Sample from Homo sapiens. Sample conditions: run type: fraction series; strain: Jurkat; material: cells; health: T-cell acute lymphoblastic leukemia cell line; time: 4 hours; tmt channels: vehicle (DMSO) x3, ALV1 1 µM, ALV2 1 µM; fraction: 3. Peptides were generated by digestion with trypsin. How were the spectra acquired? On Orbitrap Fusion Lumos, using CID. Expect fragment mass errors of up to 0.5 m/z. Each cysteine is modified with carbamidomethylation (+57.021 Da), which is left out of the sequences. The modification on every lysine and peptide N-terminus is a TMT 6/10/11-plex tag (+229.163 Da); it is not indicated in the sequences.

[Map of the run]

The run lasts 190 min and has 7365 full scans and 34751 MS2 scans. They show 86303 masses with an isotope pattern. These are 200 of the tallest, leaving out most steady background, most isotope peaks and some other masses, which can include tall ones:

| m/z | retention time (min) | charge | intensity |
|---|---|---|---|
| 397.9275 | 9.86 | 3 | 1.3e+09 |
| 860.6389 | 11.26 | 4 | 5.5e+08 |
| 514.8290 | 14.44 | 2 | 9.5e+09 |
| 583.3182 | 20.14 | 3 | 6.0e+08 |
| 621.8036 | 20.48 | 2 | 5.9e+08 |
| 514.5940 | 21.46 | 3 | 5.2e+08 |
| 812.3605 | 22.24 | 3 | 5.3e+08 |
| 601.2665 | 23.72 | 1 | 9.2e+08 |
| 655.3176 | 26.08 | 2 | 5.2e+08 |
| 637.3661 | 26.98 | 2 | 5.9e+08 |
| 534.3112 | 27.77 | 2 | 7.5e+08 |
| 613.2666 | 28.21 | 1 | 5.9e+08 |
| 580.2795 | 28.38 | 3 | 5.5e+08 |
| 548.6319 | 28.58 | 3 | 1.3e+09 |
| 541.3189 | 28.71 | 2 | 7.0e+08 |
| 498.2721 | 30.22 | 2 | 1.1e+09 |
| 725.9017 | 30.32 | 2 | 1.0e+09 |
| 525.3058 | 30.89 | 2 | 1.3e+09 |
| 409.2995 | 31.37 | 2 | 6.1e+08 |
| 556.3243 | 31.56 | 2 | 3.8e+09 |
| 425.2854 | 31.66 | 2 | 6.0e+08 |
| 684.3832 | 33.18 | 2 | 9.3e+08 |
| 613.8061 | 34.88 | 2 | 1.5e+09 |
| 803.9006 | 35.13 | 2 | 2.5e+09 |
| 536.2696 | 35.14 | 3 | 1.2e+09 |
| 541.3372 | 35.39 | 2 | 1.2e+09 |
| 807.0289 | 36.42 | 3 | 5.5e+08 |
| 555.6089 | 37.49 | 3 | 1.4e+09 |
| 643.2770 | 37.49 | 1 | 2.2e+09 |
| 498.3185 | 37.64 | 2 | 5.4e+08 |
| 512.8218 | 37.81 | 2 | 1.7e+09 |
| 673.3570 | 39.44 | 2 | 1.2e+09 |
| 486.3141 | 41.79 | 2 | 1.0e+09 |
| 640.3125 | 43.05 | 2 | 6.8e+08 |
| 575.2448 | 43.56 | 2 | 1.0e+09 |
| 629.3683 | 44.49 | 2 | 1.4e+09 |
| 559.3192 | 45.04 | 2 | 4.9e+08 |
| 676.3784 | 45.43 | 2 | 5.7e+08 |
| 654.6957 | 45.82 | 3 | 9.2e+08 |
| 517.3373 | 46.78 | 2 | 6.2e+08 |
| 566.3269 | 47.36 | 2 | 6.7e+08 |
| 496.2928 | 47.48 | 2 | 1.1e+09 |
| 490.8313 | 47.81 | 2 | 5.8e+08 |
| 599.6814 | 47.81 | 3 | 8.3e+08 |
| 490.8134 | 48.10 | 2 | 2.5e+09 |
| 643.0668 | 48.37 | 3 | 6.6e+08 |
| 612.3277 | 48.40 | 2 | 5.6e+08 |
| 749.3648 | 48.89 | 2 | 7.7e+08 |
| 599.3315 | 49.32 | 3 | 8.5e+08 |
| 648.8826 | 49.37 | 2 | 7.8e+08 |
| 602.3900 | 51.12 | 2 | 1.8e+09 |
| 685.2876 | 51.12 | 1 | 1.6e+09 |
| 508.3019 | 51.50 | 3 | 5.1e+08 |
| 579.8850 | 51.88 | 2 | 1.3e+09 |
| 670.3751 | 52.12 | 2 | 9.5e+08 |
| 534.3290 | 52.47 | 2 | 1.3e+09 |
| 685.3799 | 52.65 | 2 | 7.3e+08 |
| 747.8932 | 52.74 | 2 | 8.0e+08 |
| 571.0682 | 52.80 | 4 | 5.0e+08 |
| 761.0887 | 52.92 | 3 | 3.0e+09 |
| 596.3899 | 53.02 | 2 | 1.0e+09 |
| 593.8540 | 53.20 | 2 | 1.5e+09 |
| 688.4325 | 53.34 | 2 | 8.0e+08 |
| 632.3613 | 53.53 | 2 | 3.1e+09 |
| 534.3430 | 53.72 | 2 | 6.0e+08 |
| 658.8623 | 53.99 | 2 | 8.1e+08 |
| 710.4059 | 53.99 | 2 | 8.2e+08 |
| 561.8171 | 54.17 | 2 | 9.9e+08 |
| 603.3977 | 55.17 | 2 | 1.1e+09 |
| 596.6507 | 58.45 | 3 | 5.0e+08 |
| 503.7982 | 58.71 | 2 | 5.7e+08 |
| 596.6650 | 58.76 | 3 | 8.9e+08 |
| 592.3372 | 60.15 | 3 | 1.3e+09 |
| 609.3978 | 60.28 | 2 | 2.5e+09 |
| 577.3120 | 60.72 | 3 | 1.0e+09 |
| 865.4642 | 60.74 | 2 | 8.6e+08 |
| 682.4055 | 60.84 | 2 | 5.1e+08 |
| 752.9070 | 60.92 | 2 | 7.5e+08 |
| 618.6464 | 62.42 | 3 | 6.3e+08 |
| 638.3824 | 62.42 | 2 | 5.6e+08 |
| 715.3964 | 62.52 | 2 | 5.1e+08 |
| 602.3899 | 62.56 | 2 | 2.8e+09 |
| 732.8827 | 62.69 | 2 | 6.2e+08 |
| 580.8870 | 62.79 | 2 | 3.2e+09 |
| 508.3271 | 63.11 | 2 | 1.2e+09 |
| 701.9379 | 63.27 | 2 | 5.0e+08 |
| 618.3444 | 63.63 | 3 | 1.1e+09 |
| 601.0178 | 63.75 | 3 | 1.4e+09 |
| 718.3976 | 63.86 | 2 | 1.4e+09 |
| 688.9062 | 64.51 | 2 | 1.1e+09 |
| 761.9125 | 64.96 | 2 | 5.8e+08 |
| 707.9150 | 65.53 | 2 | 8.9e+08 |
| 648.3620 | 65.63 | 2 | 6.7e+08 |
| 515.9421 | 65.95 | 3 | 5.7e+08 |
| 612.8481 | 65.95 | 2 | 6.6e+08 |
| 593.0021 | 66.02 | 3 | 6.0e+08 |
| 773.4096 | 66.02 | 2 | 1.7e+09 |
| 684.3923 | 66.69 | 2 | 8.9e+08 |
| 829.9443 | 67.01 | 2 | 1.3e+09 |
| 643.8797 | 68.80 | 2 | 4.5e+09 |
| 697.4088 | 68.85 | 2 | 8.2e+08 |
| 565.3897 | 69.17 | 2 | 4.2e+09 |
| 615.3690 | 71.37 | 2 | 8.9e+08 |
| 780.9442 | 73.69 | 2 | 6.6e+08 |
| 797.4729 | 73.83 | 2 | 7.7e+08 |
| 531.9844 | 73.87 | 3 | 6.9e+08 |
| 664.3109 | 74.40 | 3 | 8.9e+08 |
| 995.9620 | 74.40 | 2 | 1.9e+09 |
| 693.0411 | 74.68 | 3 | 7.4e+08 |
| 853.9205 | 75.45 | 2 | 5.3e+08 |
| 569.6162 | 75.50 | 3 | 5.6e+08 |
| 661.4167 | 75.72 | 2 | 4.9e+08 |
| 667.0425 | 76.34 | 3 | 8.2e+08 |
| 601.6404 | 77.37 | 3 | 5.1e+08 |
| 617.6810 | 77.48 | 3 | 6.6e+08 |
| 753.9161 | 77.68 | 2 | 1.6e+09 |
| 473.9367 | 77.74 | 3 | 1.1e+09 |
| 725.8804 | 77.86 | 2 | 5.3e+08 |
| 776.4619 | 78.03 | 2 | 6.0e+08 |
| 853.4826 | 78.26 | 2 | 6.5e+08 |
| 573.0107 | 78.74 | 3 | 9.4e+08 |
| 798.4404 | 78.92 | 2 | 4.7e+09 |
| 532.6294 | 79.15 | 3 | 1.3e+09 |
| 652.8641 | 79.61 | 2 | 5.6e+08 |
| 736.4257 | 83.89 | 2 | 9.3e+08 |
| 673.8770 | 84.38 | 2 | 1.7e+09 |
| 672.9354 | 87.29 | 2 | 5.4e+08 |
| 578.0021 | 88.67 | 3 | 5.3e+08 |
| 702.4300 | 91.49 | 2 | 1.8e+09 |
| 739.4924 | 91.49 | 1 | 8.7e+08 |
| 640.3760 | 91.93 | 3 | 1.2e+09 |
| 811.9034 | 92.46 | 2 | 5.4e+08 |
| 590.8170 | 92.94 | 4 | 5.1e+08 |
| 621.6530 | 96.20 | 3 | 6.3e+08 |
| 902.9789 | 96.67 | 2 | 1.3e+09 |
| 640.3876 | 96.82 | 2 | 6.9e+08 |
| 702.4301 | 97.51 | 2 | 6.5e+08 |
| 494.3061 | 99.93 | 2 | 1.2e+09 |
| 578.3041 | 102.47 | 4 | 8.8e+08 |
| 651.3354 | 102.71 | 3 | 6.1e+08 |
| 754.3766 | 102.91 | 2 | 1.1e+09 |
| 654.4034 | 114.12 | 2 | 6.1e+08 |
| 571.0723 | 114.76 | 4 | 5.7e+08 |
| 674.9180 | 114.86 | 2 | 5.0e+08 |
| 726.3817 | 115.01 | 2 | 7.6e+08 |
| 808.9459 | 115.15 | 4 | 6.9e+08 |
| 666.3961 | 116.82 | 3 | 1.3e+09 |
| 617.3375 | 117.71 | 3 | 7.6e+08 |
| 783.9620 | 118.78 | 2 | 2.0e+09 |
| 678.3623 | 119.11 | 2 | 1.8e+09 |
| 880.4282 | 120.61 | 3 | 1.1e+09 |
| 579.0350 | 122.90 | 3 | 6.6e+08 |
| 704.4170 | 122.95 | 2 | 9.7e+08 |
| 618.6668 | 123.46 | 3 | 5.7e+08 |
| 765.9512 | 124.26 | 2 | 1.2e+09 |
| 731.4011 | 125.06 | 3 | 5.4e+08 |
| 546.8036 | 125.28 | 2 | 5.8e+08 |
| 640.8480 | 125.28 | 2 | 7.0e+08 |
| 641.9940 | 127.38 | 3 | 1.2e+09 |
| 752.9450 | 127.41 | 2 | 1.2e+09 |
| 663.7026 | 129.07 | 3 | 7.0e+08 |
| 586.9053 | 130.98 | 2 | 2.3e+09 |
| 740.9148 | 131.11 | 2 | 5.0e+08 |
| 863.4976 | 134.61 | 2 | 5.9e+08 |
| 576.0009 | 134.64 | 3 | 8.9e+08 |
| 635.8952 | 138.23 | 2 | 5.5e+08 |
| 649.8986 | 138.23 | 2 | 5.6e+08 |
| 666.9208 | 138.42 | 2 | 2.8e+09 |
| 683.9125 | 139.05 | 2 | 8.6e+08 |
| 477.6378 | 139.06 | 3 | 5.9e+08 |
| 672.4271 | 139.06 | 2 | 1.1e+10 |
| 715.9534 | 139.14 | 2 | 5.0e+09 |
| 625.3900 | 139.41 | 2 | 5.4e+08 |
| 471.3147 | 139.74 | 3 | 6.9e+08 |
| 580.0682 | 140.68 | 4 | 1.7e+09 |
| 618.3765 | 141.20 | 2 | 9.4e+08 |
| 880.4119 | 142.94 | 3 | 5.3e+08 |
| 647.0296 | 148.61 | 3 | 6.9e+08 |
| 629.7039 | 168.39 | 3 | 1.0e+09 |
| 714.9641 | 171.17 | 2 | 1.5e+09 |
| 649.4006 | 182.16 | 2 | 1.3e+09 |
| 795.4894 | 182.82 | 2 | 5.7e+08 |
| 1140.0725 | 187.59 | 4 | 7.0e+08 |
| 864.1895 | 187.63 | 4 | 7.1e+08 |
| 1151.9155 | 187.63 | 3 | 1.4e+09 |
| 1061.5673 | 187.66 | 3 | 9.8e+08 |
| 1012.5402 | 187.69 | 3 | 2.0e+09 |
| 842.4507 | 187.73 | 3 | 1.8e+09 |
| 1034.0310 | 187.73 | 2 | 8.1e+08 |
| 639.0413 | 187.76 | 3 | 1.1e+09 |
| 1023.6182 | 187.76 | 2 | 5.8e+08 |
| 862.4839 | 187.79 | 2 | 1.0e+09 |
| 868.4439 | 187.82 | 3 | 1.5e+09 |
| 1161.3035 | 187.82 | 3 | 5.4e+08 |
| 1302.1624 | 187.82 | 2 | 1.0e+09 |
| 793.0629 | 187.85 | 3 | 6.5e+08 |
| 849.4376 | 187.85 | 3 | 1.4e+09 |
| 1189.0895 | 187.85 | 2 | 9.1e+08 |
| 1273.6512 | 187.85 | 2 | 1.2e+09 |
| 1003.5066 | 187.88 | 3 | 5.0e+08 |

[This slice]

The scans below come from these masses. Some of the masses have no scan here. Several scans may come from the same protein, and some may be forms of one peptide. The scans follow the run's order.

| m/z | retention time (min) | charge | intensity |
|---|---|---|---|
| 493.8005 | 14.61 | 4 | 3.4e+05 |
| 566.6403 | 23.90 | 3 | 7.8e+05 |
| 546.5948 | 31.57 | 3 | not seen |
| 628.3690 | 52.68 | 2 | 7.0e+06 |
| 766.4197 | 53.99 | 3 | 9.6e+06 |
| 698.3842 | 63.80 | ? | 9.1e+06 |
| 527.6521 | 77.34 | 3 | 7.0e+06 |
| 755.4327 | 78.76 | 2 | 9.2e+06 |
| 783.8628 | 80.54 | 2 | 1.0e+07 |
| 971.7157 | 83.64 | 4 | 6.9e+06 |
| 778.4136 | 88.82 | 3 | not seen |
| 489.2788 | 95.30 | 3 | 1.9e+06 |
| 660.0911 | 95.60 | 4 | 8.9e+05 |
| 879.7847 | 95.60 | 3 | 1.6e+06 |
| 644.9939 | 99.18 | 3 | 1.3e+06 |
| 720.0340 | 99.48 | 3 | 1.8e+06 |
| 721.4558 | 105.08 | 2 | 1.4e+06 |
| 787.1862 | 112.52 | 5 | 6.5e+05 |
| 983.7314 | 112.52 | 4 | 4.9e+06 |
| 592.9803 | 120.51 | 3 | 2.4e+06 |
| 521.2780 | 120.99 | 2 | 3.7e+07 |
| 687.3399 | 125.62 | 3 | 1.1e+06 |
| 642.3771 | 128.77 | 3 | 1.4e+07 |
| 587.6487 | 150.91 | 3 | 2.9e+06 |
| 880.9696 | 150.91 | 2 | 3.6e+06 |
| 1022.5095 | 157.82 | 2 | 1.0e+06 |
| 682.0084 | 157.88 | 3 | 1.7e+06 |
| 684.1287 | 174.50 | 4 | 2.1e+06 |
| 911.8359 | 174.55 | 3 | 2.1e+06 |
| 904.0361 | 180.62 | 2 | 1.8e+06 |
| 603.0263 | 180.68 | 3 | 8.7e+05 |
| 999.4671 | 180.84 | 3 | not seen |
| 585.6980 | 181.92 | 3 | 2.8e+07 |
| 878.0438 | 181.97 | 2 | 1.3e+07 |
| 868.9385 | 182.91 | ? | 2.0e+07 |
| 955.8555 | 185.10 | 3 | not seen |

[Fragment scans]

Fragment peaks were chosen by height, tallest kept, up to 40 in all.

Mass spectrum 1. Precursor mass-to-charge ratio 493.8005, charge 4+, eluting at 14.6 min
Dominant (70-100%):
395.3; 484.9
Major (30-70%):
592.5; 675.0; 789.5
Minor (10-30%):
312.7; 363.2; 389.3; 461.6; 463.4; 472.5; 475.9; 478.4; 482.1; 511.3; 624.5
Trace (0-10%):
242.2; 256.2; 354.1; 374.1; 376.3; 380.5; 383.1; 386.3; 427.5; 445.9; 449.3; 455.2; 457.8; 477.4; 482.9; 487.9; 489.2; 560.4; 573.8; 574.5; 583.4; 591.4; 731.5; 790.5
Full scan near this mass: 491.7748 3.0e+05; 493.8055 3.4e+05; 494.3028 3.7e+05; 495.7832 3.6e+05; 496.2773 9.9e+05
Call: SGHLTTKPTQSK
Probability correct: 0.99
From: Kinesin-like protein KIF14 (KIF14, Q15058)
Identified fragments: 376.3 is y1 | 463.4 is y2 | 591.4 is y3 | 789.5 is y5 | 675.0 is y8^2 | 731.5 is y9^2 | 511.3 is b3 | 256.2 is b3^2 | 312.7 is b4^2 | 363.2 is b5^2 | 592.5 is b7^2 | 461.6 is b9^3 | 583.4 is b7-H2O^2 | 395.3 is y5^2 or b7^3 | 624.5 is b4 or y7^2 | 790.5 is y5+i

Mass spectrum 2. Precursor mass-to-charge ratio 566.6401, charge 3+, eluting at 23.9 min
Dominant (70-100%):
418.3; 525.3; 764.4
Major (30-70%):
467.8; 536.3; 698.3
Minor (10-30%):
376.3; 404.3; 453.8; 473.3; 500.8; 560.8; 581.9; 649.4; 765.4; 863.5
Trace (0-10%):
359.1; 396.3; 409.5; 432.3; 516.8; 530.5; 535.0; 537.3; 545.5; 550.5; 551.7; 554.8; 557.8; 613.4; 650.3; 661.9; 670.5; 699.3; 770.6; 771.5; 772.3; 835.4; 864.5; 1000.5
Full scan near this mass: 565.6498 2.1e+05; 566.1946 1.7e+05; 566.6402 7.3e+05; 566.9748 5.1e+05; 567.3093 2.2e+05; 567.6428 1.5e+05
Call: ENPQHVDICK
Probability correct: 0.99
From: Endonuclease 8-like 3 (NEIL3, Q8TAT5)
Identified fragments: 376.3 is y1 | 536.3 is y2 | 649.4 is y3 | 764.4 is y4 | 863.5 is y5 | 432.3 is y5^2 | 1000.5 is y6 | 500.8 is y6^2 | 613.4 is y8^2 | 473.3 is b2 | 698.3 is b4 | 835.4 is b5 | 418.3 is b5^2 | 467.8 is b6^2 | 525.3 is b7^2 | 581.9 is b8^2 | 560.8 is p-H2O^3 | 537.3 is y2+i | 650.3 is y3+i | 699.3 is b4+i | 765.4 is y4+i | 864.5 is y5+i

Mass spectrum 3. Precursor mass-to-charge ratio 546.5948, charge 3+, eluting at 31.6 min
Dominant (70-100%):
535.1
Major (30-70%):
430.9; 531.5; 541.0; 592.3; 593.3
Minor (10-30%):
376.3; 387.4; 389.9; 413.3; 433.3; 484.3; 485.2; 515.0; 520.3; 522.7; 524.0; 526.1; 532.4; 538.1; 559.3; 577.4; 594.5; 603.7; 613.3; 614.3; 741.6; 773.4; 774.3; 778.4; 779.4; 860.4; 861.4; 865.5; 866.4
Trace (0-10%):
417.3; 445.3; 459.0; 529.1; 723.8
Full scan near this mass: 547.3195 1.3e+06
Call: GGTFWSCEATHR
Probability correct: 0.99
From: Phosphatidylinositol N-acetylglucosaminyltransferase subunit Q (PIGQ, Q9BRB3)
Identified fragments: 413.3 is y3 | 484.3 is y4 | 613.3 is y5 | 773.4 is y6 | 387.4 is y6^2 | 860.4 is y7 | 430.9 is y7^2 | 524.0 is y8^2 | 445.3 is b3 | 592.3 is b4 | 778.4 is b5 | 865.5 is b6 | 433.3 is b6^2 | 417.3 is a3 | 541.0 is p-H2O^3 | 614.3 is y5+i

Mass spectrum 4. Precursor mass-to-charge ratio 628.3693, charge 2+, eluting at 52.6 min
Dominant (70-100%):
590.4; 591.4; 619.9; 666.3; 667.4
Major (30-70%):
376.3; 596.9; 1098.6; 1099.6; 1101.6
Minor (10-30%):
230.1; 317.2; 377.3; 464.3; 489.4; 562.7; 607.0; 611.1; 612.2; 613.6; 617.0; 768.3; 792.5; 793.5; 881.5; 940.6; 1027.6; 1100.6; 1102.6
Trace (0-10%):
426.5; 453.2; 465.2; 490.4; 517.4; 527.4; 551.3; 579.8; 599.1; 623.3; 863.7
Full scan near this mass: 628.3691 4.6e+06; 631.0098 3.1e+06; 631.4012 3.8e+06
Call: SFSDTLK
Probability correct: 0.99
From: Programmed cell death protein 10 (PDCD10, Q9BUL8)
Identified fragments: 376.3 is y1 | 489.4 is y2 | 590.4 is y3 | 792.5 is y5 | 317.2 is b1 | 464.3 is b2 | 551.3 is b3 | 666.3 is b4 | 377.3 is y1+i

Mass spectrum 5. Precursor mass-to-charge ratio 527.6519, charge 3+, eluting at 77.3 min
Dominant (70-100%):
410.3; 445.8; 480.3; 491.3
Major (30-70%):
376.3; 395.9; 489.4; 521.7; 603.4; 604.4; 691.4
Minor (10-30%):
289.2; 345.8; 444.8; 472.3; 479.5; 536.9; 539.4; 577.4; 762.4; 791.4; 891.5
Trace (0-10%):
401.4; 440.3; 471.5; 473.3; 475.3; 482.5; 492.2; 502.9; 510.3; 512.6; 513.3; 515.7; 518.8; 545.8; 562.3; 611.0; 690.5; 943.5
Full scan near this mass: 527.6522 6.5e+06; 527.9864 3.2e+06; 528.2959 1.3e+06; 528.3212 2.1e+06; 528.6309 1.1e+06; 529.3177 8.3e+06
Call: PLHLEASLDK
Probability correct: 0.90
Identified fragments: 376.3 is y1 | 491.3 is y2 | 604.4 is y3 | 691.4 is y4 | 762.4 is y5 | 891.5 is y6 | 502.9 is y7^2 | 440.3 is b2 | 577.4 is b3 | 289.2 is b3^2 | 690.5 is b4 | 345.8 is b4^2 | 410.3 is b5^2 | 445.8 is b6^2 | 489.4 is b7^2 | 545.8 is b8^2 | 603.4 is b9^2 | 562.3 is y8-H2O^2 | 401.4 is b5-H2O^2 | 480.3 is b7-H2O^2 | 536.9 is b8-H2O^2 | 521.7 is p-H2O^3 | 492.2 is y2+i

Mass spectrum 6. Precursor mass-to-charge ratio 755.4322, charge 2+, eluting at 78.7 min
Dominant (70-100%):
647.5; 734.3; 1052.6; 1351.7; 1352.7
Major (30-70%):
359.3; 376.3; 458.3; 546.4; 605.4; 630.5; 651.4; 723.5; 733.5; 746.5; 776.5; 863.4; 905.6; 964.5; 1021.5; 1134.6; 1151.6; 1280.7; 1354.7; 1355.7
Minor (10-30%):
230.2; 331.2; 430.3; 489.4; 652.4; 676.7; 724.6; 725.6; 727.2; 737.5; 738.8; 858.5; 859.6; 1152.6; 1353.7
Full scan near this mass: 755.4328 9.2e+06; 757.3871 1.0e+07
Call: EVFEETGIK
Probability correct: 0.99
From: Nucleoside diphosphate-linked moiety X motif 6 (NUDT6, P53370)
Identified fragments: 376.3 is y1 | 489.4 is y2 | 546.4 is y3 | 647.5 is y4 | 776.5 is y5 | 905.6 is y6 | 1052.6 is y7 | 1151.6 is y8 | 359.3 is b1 | 458.3 is b2 | 605.4 is b3 | 734.3 is b4 | 863.4 is b5 | 964.5 is b6 | 1021.5 is b7 | 1134.6 is b8 | 331.2 is a1 | 430.3 is a2 | 746.5 is p-H2O^2 | 1152.6 is y8+i

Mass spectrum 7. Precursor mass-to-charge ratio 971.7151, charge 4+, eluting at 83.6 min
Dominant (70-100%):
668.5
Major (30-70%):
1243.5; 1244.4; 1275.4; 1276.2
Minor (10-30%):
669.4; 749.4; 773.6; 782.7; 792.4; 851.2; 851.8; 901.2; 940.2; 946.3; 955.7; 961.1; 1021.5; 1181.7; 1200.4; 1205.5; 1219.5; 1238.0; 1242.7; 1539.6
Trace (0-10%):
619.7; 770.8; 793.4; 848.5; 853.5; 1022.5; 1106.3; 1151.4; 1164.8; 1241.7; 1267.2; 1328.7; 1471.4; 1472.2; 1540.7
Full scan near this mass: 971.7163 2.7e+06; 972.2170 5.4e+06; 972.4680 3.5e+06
Call: GPANGFR(me)GGYDGYRPSFSNTPNSGYTQSQFSAPR
Probability correct: 0.30
Other contenders: something unlisted [0.70]
From: Caprin-1 (CAPRIN1, Q14444), if the peptide is right
Identified fragments: 792.4 is y7 | 1021.5 is y9 | 1241.7 is y11 | 1328.7 is y12 | 1539.6 is y14 | 1275.4 is y23^2 | 1471.4 is y27^2 | 668.5 is b11^2 | 782.7 is b20^3 | 1022.5 is y9+i | 1540.7 is y14+i

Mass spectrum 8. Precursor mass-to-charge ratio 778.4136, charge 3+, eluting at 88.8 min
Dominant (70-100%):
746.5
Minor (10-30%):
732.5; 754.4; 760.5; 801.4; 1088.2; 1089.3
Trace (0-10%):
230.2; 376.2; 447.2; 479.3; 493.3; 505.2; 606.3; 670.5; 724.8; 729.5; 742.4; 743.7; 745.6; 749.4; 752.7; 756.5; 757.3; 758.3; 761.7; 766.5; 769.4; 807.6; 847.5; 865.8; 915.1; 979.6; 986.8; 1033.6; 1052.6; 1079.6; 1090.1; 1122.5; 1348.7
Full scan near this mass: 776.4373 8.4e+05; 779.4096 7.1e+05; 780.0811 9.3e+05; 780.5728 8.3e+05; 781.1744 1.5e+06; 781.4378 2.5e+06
Call: MIERPEPEFQDLNEK
Probability correct: 0.99
From: Programmed cell death protein 10 (PDCD10, Q9BUL8)
Identified fragments: 376.2 is y1 | 505.2 is y2 | 732.5 is y4 | 847.5 is y5 | 1122.5 is y7 | 1348.7 is y9 | 865.8 is y12^2 | 493.3 is b6^2 | 606.3 is b8^2 | 801.4 is b11^2 | 915.1 is b13^2 | 979.6 is b14^2 | 742.4 is b4-NH3

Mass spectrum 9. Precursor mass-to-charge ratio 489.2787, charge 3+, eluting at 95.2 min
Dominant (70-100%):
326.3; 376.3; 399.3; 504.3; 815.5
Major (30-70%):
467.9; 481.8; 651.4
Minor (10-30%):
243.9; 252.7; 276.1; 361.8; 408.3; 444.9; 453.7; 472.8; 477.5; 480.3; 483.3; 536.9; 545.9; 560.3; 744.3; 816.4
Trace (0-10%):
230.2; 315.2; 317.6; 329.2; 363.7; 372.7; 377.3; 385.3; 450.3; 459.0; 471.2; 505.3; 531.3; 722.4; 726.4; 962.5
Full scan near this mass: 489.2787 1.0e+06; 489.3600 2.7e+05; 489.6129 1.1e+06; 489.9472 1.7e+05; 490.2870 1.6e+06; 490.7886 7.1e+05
Call: SGWPSAFQK
Probability correct: 0.99
From: Little elongation complex subunit 2 (ICE2, Q659A1)
Identified fragments: 376.3 is y1 | 504.3 is y2 | 252.7 is y2^2 | 651.4 is y3 | 326.3 is y3^2 | 722.4 is y4 | 361.8 is y4^2 | 453.7 is y6^2 | 560.3 is b3 | 329.2 is b4^2 | 744.3 is b5 | 372.7 is b5^2 | 815.5 is b6 | 408.3 is b6^2 | 962.5 is b7 | 481.8 is b7^2 | 545.9 is b8^2 | 444.9 is y6-H2O^2 | 726.4 is b5-H2O | 363.7 is b5-H2O^2 | 399.3 is b6-H2O^2 | 472.8 is b7-H2O^2 | 536.9 is b8-H2O^2 | 483.3 is p-H2O^3 | 377.3 is y1+i | 505.3 is y2+i | 816.4 is b6+i

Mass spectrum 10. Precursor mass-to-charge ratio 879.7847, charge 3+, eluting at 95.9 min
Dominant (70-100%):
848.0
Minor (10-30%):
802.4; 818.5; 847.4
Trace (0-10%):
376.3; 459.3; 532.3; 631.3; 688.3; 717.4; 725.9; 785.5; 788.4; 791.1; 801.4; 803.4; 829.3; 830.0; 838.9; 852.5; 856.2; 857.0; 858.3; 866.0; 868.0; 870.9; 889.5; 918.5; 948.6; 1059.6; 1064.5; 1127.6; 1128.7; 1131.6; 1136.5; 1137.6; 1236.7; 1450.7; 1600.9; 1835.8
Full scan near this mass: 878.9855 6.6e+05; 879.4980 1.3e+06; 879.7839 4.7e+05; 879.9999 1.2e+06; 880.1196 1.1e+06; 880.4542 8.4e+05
Call: ASSLEACTCQLQGLSPQNSK
Probability correct: 0.90
From: Ubiquitin-associated and SH3 domain-containing protein B (UBASH3B, Q8TF42)
Identified fragments: 376.3 is y1 | 802.4 is y5 | 889.5 is y6 | 1059.6 is y8 | 717.4 is b5 | 788.4 is b6 | 948.6 is b7 | 1450.7 is b11 | 725.9 is b11^2 | 818.5 is b13^2 | 1835.8 is b15 | 918.5 is b15^2 | 785.5 is y5-NH3 | 803.4 is y5+i

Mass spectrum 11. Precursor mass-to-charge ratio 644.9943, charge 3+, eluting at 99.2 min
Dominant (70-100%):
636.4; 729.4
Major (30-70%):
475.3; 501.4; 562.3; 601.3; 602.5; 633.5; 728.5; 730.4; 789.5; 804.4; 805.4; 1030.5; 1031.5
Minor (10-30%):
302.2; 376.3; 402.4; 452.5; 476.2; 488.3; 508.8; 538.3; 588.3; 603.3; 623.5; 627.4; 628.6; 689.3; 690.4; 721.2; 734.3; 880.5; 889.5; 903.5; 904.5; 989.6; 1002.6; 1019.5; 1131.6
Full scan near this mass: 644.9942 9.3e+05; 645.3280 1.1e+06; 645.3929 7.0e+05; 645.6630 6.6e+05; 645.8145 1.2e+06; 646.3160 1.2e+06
Call: EEIQWDVDTIYHR
Probability correct: 0.99
From: Capping protein, Arp2/3 and myosin-I linker protein 2 (CARMIL2, Q6F5E8)
Identified fragments: 475.3 is y3 | 588.3 is y4 | 689.3 is y5 | 804.4 is y6 | 903.5 is y7 | 452.5 is y7^2 | 302.2 is y7^3 | 488.3 is b2 | 601.3 is b3 | 729.4 is b4 | 1030.5 is b6

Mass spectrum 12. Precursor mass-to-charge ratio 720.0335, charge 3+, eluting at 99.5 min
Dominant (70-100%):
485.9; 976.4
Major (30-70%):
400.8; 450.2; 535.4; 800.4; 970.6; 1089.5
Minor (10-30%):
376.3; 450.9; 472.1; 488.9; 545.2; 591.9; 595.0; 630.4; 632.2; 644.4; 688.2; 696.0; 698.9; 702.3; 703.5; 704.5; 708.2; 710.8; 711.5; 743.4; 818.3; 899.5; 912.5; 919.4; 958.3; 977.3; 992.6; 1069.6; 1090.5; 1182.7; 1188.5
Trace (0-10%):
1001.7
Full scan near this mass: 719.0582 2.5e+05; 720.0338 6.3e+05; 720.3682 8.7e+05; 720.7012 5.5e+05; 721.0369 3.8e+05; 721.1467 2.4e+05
Call: QASQVGVAVLGTWCHCR
Probability correct: 0.99
From: Phosphatidylinositol N-acetylglucosaminyltransferase subunit Q (PIGQ, Q9BRB3)
Identified fragments: 472.1 is y3 | 632.2 is y4 | 818.3 is y5 | 919.4 is y6 | 976.4 is y7 | 488.9 is y7^2 | 1089.5 is y8 | 545.2 is y8^2 | 1188.5 is y9 | 595.0 is y9^2 | 630.4 is y10^2 | 708.2 is y12^2 | 644.4 is b4 | 743.4 is b5 | 800.4 is b6 | 899.5 is b7 | 450.2 is b7^2 | 970.6 is b8 | 485.9 is b8^2 | 1069.6 is b9 | 535.4 is b9^2 | 1182.7 is b10 | 591.9 is b10^2 | 912.5 is b15^2 | 992.6 is b16^2 | 958.3 is y7-H2O | 977.3 is y7+i | 1090.5 is y8+i

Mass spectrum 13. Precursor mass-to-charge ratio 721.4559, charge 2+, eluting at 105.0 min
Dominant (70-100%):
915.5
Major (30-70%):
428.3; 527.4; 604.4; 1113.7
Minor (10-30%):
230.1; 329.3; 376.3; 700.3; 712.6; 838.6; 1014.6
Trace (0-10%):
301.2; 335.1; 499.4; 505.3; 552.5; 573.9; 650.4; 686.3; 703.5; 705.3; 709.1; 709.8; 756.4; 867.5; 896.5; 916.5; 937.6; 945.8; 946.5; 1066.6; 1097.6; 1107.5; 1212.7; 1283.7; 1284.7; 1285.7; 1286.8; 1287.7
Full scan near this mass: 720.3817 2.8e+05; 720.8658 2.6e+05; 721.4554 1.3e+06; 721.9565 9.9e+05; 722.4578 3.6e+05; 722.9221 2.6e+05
Call: VVVPVDVEK
Probability correct: 0.99
From: Protein-tyrosine kinase 2-beta (PTK2B, Q14289)
Identified fragments: 376.3 is y1 | 505.3 is y2 | 604.4 is y3 | 915.5 is y6 | 1014.6 is y7 | 1113.7 is y8 | 329.3 is b1 | 428.3 is b2 | 527.4 is b3 | 838.6 is b6 | 937.6 is b7 | 1066.6 is b8 | 301.2 is a1 | 499.4 is a3 | 712.6 is p-H2O^2 | 916.5 is y6+i

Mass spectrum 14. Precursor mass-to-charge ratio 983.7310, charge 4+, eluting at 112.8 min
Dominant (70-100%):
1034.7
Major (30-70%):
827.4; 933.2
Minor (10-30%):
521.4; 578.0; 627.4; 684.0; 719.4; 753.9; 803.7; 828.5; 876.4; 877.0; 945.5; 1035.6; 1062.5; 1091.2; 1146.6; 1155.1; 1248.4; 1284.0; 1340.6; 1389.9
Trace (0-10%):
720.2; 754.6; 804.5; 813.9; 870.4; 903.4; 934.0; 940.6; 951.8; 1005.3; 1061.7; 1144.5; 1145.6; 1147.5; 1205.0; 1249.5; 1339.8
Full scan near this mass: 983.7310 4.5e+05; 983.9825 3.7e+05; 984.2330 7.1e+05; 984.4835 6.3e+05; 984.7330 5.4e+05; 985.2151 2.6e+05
Call: TSDEQNHLVIASVQLPNDDAQFDASHYDSEK
Probability correct: 0.90
From: Histone-binding protein RBBP4 (RBBP4, Q09028)
Identified fragments: 870.4 is y5 | 813.9 is y12^2 | 1034.7 is y16^2 | 1155.1 is y18^2 | 1205.0 is y19^2 | 1248.4 is y20^2 | 1284.0 is y21^2 | 1340.6 is y22^2 | 1389.9 is y23^2 | 521.4 is b7^2 | 578.0 is b8^2 | 627.4 is b9^2 | 684.0 is b10^2 | 719.4 is b11^2 | 933.2 is b15^2 | 1144.5 is b19-H2O^2 | 803.7 is y19^3 or b13-H2O^2 | 876.4 is a6 or b14^2 | 1091.2 is y17^2 or y27^3

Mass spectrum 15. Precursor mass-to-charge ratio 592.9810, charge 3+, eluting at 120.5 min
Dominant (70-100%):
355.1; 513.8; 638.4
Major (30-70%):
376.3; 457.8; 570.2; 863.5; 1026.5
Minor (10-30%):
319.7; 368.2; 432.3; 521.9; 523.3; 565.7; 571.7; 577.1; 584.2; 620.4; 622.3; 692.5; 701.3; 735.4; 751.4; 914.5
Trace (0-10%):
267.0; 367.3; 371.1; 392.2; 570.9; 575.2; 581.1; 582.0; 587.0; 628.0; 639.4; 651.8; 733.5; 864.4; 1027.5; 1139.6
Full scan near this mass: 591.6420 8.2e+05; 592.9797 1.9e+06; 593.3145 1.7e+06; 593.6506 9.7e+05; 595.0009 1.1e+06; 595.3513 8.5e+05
Call: NDYLQYLDM(ox)K
Probability correct: 0.99
From: Little elongation complex subunit 2 (ICE2, Q659A1)
Identified fragments: 376.3 is y1 | 523.3 is y2 | 638.4 is y3 | 319.7 is y3^2 | 751.4 is y4 | 914.5 is y5 | 457.8 is y5^2 | 521.9 is y6^2 | 622.3 is b3 | 735.4 is b4 | 368.2 is b4^2 | 863.5 is b5 | 432.3 is b5^2 | 1026.5 is b6 | 513.8 is b6^2 | 1139.6 is b7 | 570.2 is b7^2 | 628.0 is b8^2 | 701.3 is b9^2 | 620.4 is y3-H2O | 733.5 is y4-H2O | 692.5 is b9-H2O^2 | 587.0 is p-H2O^3 | 639.4 is y3+i | 864.4 is b5+i | 1027.5 is b6+i

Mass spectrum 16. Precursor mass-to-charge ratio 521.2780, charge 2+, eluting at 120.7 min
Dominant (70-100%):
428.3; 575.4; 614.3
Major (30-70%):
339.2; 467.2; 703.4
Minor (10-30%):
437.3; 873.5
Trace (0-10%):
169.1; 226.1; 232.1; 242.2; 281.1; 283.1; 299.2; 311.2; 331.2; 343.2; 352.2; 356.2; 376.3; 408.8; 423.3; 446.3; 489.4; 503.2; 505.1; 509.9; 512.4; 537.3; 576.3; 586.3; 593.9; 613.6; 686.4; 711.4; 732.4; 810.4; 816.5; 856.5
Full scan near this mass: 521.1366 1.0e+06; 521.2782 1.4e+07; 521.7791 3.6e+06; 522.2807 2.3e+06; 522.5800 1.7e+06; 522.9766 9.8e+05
Call: no reliable match

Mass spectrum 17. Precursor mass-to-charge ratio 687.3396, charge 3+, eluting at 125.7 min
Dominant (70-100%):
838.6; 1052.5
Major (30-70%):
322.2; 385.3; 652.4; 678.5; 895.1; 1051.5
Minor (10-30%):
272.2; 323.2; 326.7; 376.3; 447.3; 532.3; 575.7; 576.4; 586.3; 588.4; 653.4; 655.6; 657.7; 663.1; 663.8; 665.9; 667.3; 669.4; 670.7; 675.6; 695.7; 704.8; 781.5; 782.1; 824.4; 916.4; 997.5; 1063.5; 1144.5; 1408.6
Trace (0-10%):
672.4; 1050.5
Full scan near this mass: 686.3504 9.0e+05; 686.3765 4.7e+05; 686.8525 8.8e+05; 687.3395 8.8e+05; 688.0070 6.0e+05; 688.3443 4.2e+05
Call: SYTM(ox)MGFSEEPGIIPR
Probability correct: 0.60
Other contenders: SYTMM(ox)GFSEEPGIIPR [0.30]
Same sequence; the site is what is uncertain.
From: Kinesin-like protein KIF14 (KIF14, Q15058)
Identified fragments for the first candidate: 272.2 is y2 | 385.3 is y3 | 652.4 is y6 | 326.7 is y6^2 | 781.5 is y7 | 997.5 is y9 | 1144.5 is y10 | 916.4 is b6 | 1063.5 is b7 | 532.3 is b7^2 | 575.7 is b8^2 | 1408.6 is b10 | 704.8 is b10^2 | 838.6 is b13^2 | 895.1 is b14^2 | 782.1 is b12^2 or y14-H2O^2 | 653.4 is y6+i

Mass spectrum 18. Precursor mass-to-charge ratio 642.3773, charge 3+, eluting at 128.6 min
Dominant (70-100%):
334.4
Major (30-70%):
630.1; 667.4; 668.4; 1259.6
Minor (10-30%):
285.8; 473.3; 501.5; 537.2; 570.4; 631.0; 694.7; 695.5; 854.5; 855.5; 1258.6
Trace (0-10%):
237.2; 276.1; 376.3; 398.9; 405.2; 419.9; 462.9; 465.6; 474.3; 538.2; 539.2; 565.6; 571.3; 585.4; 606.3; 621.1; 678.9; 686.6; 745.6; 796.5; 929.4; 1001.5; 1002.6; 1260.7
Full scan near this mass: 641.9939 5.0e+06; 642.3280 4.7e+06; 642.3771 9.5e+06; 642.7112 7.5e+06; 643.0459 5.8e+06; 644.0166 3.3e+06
Call: ILEPTAFQEPPPK
Probability correct: 0.98
From: Protein-tyrosine kinase 2-beta (PTK2B, Q14289)
Identified fragments: 376.3 is y1 | 473.3 is y2 | 237.2 is y2^2 | 570.4 is y3 | 285.8 is y3^2 | 667.4 is y4 | 334.4 is y4^2 | 796.5 is y5 | 398.9 is y5^2 | 462.9 is y6^2 | 585.4 is b3 | 854.5 is b6 | 1001.5 is b7 | 501.5 is b7^2 | 565.6 is b8^2 | 1258.6 is b9 | 630.1 is b9^2 | 678.9 is b10^2 | 474.3 is y2+i | 571.3 is y3+i

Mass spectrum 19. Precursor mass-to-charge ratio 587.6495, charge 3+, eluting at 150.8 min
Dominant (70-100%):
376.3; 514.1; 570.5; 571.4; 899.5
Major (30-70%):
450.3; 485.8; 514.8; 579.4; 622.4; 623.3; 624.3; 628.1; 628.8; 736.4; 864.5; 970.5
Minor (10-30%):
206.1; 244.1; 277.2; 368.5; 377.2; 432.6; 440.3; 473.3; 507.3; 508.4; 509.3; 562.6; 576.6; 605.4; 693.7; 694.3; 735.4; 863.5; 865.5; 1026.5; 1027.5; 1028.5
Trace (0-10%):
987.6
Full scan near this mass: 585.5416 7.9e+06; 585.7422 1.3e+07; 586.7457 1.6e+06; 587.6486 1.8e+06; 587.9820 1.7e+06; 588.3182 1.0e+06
Compared with scan 15, this peptide measures about 15.99 Da lighter. The peaks in common include scan 15's b5, b5^2, b8^2 and y1. Moved by the same mass, divided by the ion's charge: that scan's b9^2 to 693.7, y2 to 507.3.
Call: NDYLQYLDMK
Probability correct: 0.99
From: Little elongation complex subunit 2 (ICE2, Q659A1)
Identified fragments: 376.3 is y1 | 507.3 is y2 | 863.5 is b5 | 432.6 is b5^2 | 628.1 is b8^2 | 693.7 is b9^2 | 368.5 is y4^2 or b4^2 | 514.1 is y6^2 or b6^2 | 570.5 is y7^2 or b7^2 | 605.4 is y3-NH3 or b3-NH3 | 622.4 is y3 or b3 | 735.4 is y4 or b4 | 1026.5 is b6 or y6 | 377.2 is y1+i

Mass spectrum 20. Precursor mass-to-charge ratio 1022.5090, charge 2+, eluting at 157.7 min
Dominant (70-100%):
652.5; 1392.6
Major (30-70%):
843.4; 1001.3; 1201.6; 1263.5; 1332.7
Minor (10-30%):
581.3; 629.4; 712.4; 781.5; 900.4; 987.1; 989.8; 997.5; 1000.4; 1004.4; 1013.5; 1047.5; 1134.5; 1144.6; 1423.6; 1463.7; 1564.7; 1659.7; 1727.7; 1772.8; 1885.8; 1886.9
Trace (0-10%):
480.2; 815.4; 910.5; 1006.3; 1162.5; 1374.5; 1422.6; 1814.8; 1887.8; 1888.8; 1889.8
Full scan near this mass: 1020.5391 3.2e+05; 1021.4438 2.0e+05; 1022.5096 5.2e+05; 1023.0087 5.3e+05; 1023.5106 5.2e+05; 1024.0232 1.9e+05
Call: SYTMMGFSEEPGIIPR
Probability correct: 0.99
From: Kinesin-like protein KIF14 (KIF14, Q15058)
Identified fragments: 652.5 is y6 | 781.5 is y7 | 910.5 is y8 | 997.5 is y9 | 1144.6 is y10 | 1201.6 is y11 | 1332.7 is y12 | 1463.7 is y13 | 1564.7 is y14 | 1727.7 is y15 | 480.2 is b2 | 581.3 is b3 | 712.4 is b4 | 843.4 is b5 | 900.4 is b6 | 1047.5 is b7 | 1134.5 is b8 | 1263.5 is b9 | 1392.6 is b10 | 1659.7 is b13 | 1772.8 is b14 | 1374.5 is b10-H2O | 815.4 is a5 | 1013.5 is p-H2O^2

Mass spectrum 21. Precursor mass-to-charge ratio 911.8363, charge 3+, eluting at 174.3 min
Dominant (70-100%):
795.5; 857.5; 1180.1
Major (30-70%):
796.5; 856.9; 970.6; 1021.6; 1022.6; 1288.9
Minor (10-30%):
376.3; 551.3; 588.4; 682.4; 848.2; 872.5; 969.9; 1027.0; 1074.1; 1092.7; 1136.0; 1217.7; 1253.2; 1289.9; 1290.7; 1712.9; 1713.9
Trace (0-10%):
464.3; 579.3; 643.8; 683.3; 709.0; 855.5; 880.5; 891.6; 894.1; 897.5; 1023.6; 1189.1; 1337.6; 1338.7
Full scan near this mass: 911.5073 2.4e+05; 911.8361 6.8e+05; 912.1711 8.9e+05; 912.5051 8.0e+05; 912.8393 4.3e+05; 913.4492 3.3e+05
Call: AYSMILLPAEEEATLGARPDK
Probability correct: 0.99
From: Capping protein, Arp2/3 and myosin-I linker protein 2 (CARMIL2, Q6F5E8)
Identified fragments: 376.3 is y1 | 588.4 is y3 | 872.5 is y6 | 579.3 is y9^2 | 643.8 is y10^2 | 1712.9 is y14 | 856.9 is y14^2 | 969.9 is y16^2 | 1027.0 is y17^2 | 1136.0 is y19^2 | 464.3 is b2 | 551.3 is b3 | 682.4 is b4 | 795.5 is b5 | 1021.6 is b7 | 1074.1 is b18^2 | 1180.1 is b20^2 | 855.5 is y6-NH3 | 848.2 is y14-H2O^2 | 880.5 is a6 | 683.3 is b4+i | 796.5 is b5+i | 1022.6 is b7+i

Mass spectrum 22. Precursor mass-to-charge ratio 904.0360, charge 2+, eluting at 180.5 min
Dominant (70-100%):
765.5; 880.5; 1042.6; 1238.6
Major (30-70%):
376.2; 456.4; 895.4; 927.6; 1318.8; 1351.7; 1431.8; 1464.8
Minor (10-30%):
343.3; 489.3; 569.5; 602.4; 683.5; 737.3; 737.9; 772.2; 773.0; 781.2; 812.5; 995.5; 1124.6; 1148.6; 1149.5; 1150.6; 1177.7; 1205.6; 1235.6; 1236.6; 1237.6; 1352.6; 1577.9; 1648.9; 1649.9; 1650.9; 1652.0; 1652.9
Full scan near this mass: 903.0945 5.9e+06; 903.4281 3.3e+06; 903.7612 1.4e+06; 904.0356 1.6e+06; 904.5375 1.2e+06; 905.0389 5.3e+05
Call: LLLNEDDYLIK
Probability correct: 0.99
From: Enhancer of polycomb homolog 2 (EPC2, Q52LR7)
Identified fragments: 376.2 is y1 | 489.3 is y2 | 602.4 is y3 | 765.5 is y4 | 880.5 is y5 | 995.5 is y6 | 1124.6 is y7 | 1238.6 is y8 | 1351.7 is y9 | 1464.8 is y10 | 343.3 is b1 | 456.4 is b2 | 569.5 is b3 | 683.5 is b4 | 812.5 is b5 | 927.6 is b6 | 1042.6 is b7 | 1205.6 is b8 | 1318.8 is b9 | 1431.8 is b10 | 895.4 is p-H2O^2 | 1352.6 is y9+i

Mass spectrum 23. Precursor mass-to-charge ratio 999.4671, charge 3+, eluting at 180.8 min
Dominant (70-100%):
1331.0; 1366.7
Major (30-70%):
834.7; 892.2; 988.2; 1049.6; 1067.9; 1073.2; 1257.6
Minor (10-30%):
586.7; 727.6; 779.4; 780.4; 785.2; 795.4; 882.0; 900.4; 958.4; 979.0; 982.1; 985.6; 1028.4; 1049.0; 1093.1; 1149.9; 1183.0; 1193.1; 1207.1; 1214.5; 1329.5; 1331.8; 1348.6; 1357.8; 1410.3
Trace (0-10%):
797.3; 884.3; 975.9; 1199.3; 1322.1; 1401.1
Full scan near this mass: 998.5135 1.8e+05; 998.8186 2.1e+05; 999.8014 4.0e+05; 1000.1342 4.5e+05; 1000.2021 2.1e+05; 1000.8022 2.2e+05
Call: QQFPFHSAPALDVDWQSNNTFASC
Probability correct: 0.99
From: F-box-like/WD repeat-containing protein TBL1XR1 (TBL1XR1, Q9BZK7)
Identified fragments: 900.4 is y8 | 1028.4 is y9 | 1214.5 is y10 | 1329.5 is y11 | 1183.0 is y21^2 | 727.6 is b11^2 | 785.2 is b12^2 | 834.7 is b13^2 | 892.2 is b14^2 | 1049.0 is b16^2 | 1149.9 is b18^2 | 1207.1 is b19^2 | 1257.6 is b20^2 | 1331.0 is b21^2 | 1366.7 is b22^2

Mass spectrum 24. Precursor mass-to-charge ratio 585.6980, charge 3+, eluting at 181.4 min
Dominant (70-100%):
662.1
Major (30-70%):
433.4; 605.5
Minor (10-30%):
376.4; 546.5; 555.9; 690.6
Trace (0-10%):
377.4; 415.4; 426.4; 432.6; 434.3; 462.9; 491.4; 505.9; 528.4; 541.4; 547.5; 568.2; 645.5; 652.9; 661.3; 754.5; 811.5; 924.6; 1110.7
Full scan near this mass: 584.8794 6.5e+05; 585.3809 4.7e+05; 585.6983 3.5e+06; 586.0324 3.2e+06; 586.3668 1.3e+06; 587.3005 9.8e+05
Call: PVGSLAGIGEVLGK
Probability correct: 0.99
From: Barrier-to-autointegration factor (BANF1, O75531)
Identified fragments: 376.4 is y1 | 433.4 is y2 | 546.5 is y3 | 645.5 is y4 | 754.5 is b6 | 811.5 is b7 | 924.6 is b8 | 462.9 is b8^2 | 491.4 is b9^2 | 1110.7 is b10 | 555.9 is b10^2 | 605.5 is b11^2 | 662.1 is b12^2 | 690.6 is b13^2 | 415.4 is y2-H2O | 377.4 is y1+i | 434.3 is y2+i | 547.5 is y3+i

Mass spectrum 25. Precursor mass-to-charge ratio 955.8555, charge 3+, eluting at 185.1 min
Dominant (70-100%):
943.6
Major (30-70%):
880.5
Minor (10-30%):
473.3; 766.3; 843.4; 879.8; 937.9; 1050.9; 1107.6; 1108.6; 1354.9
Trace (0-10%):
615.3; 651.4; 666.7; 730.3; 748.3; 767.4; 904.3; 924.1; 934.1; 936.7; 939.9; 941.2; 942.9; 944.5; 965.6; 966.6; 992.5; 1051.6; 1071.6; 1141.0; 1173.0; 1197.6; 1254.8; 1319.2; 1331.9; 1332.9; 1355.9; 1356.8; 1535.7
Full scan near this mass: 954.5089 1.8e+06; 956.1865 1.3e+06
Call: EYEDLLDYTYPLRPGPQLPK
Probability correct: 0.99
From: Centrosomal protein of 68 kDa (CEP68, Q76N32)
Identified fragments: 473.3 is y2 | 965.6 is y7 | 1331.9 is y10 | 666.7 is y10^2 | 879.8 is y13^2 | 937.9 is y14^2 | 1050.9 is y16^2 | 651.4 is b3 | 766.3 is b4 | 992.5 is b6 | 1107.6 is b7 | 1197.6 is b18^2 | 767.4 is b4+i | 966.6 is y7+i | 1332.9 is y10+i

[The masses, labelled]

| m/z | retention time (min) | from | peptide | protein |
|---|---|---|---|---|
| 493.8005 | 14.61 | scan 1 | SGHLTTKPTQSK | KIF14 |
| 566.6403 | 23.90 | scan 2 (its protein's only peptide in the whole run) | ENPQHVDICK | NEIL3 (rests on one peptide) |
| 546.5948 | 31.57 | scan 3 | GGTFWSCEATHR | PIGQ |
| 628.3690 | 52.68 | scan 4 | SFSDTLK | PDCD10 |
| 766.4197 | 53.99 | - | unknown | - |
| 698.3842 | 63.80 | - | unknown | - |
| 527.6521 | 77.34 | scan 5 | PLHLEASLDK | - |
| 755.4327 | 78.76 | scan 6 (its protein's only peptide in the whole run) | EVFEETGIK | NUDT6 (rests on one peptide) |
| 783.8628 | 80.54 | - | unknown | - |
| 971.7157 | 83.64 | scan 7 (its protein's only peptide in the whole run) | GPANGFR(me)GGYDGYRPSFSNTPNSGYTQSQFSAPR (only a guess) | CAPRIN1, if the peptide is right (rests on one peptide) |
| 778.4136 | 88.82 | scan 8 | MIERPEPEFQDLNEK | PDCD10 |
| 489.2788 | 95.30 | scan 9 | SGWPSAFQK | ICE2 |
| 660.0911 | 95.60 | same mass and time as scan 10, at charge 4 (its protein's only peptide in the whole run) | ASSLEACTCQLQGLSPQNSK | UBASH3B (rests on one peptide) |
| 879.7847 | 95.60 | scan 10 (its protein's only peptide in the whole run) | ASSLEACTCQLQGLSPQNSK | UBASH3B (rests on one peptide) |
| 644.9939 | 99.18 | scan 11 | EEIQWDVDTIYHR | CARMIL2 |
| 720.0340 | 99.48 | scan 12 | QASQVGVAVLGTWCHCR | PIGQ |
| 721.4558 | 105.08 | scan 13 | VVVPVDVEK | PTK2B |
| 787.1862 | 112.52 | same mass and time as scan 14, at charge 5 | TSDEQNHLVIASVQLPNDDAQFDASHYDSEK | RBBP4 |
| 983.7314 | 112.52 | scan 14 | TSDEQNHLVIASVQLPNDDAQFDASHYDSEK | RBBP4 |
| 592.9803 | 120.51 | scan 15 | NDYLQYLDM(ox)K | ICE2 |
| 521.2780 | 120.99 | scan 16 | unknown | - |
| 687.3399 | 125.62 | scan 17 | SYTM(ox)MGFSEEPGIIPR (site uncertain) | KIF14 |
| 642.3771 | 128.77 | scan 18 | ILEPTAFQEPPPK | PTK2B |
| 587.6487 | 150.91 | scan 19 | NDYLQYLDMK | ICE2 |
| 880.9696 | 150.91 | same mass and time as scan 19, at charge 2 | NDYLQYLDMK | ICE2 |
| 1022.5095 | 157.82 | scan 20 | SYTMMGFSEEPGIIPR | KIF14 |
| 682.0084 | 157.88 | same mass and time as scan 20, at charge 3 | SYTMMGFSEEPGIIPR | KIF14 |
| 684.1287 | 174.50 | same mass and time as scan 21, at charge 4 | AYSMILLPAEEEATLGARPDK | CARMIL2 |
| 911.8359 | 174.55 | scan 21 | AYSMILLPAEEEATLGARPDK | CARMIL2 |
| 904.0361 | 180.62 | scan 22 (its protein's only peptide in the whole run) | LLLNEDDYLIK | EPC2 (rests on one peptide) |
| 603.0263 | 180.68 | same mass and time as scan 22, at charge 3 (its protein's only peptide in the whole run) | LLLNEDDYLIK | EPC2 (rests on one peptide) |
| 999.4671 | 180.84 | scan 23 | QQFPFHSAPALDVDWQSNNTFASC | TBL1XR1 |
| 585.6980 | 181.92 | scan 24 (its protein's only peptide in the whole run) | PVGSLAGIGEVLGK | BANF1 (rests on one peptide) |
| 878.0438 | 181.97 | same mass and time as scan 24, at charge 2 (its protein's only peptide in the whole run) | PVGSLAGIGEVLGK | BANF1 (rests on one peptide) |
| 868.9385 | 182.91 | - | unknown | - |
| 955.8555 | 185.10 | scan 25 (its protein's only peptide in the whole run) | EYEDLLDYTYPLRPGPQLPK | CEP68 (rests on one peptide) |

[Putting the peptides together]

- Scans 1, 17 and 20: 2 peptides of Kinesin-like protein KIF14 (KIF14, Q15058). These scans cover residues 232-243 and 454-469 of its 1648 residues.
- Scans 3 and 12: 2 peptides of Phosphatidylinositol N-acetylglucosaminyltransferase subunit Q (PIGQ, Q9BRB3). These scans cover residues 54-70 and 101-112 of its 760 residues.
- Scans 4 and 8: 2 peptides of Programmed cell death protein 10 (PDCD10, Q9BUL8). These scans cover residues 92-106 and 173-179 of its 212 residues.
- Scans 9, 15 and 19: 2 peptides of Little elongation complex subunit 2 (ICE2, Q659A1). These scans cover residues 130-139 and 695-703 of its 982 residues.
- Scans 11 and 21: 2 peptides of Capping protein, Arp2/3 and myosin-I linker protein 2 (CARMIL2, Q6F5E8). These scans cover residues 175-187 and 1174-1194 of its 1435 residues.
- Scans 13 and 18: 2 peptides of Protein-tyrosine kinase 2-beta (PTK2B, Q14289). These scans cover residues 27-35 and 704-716 of its 1009 residues.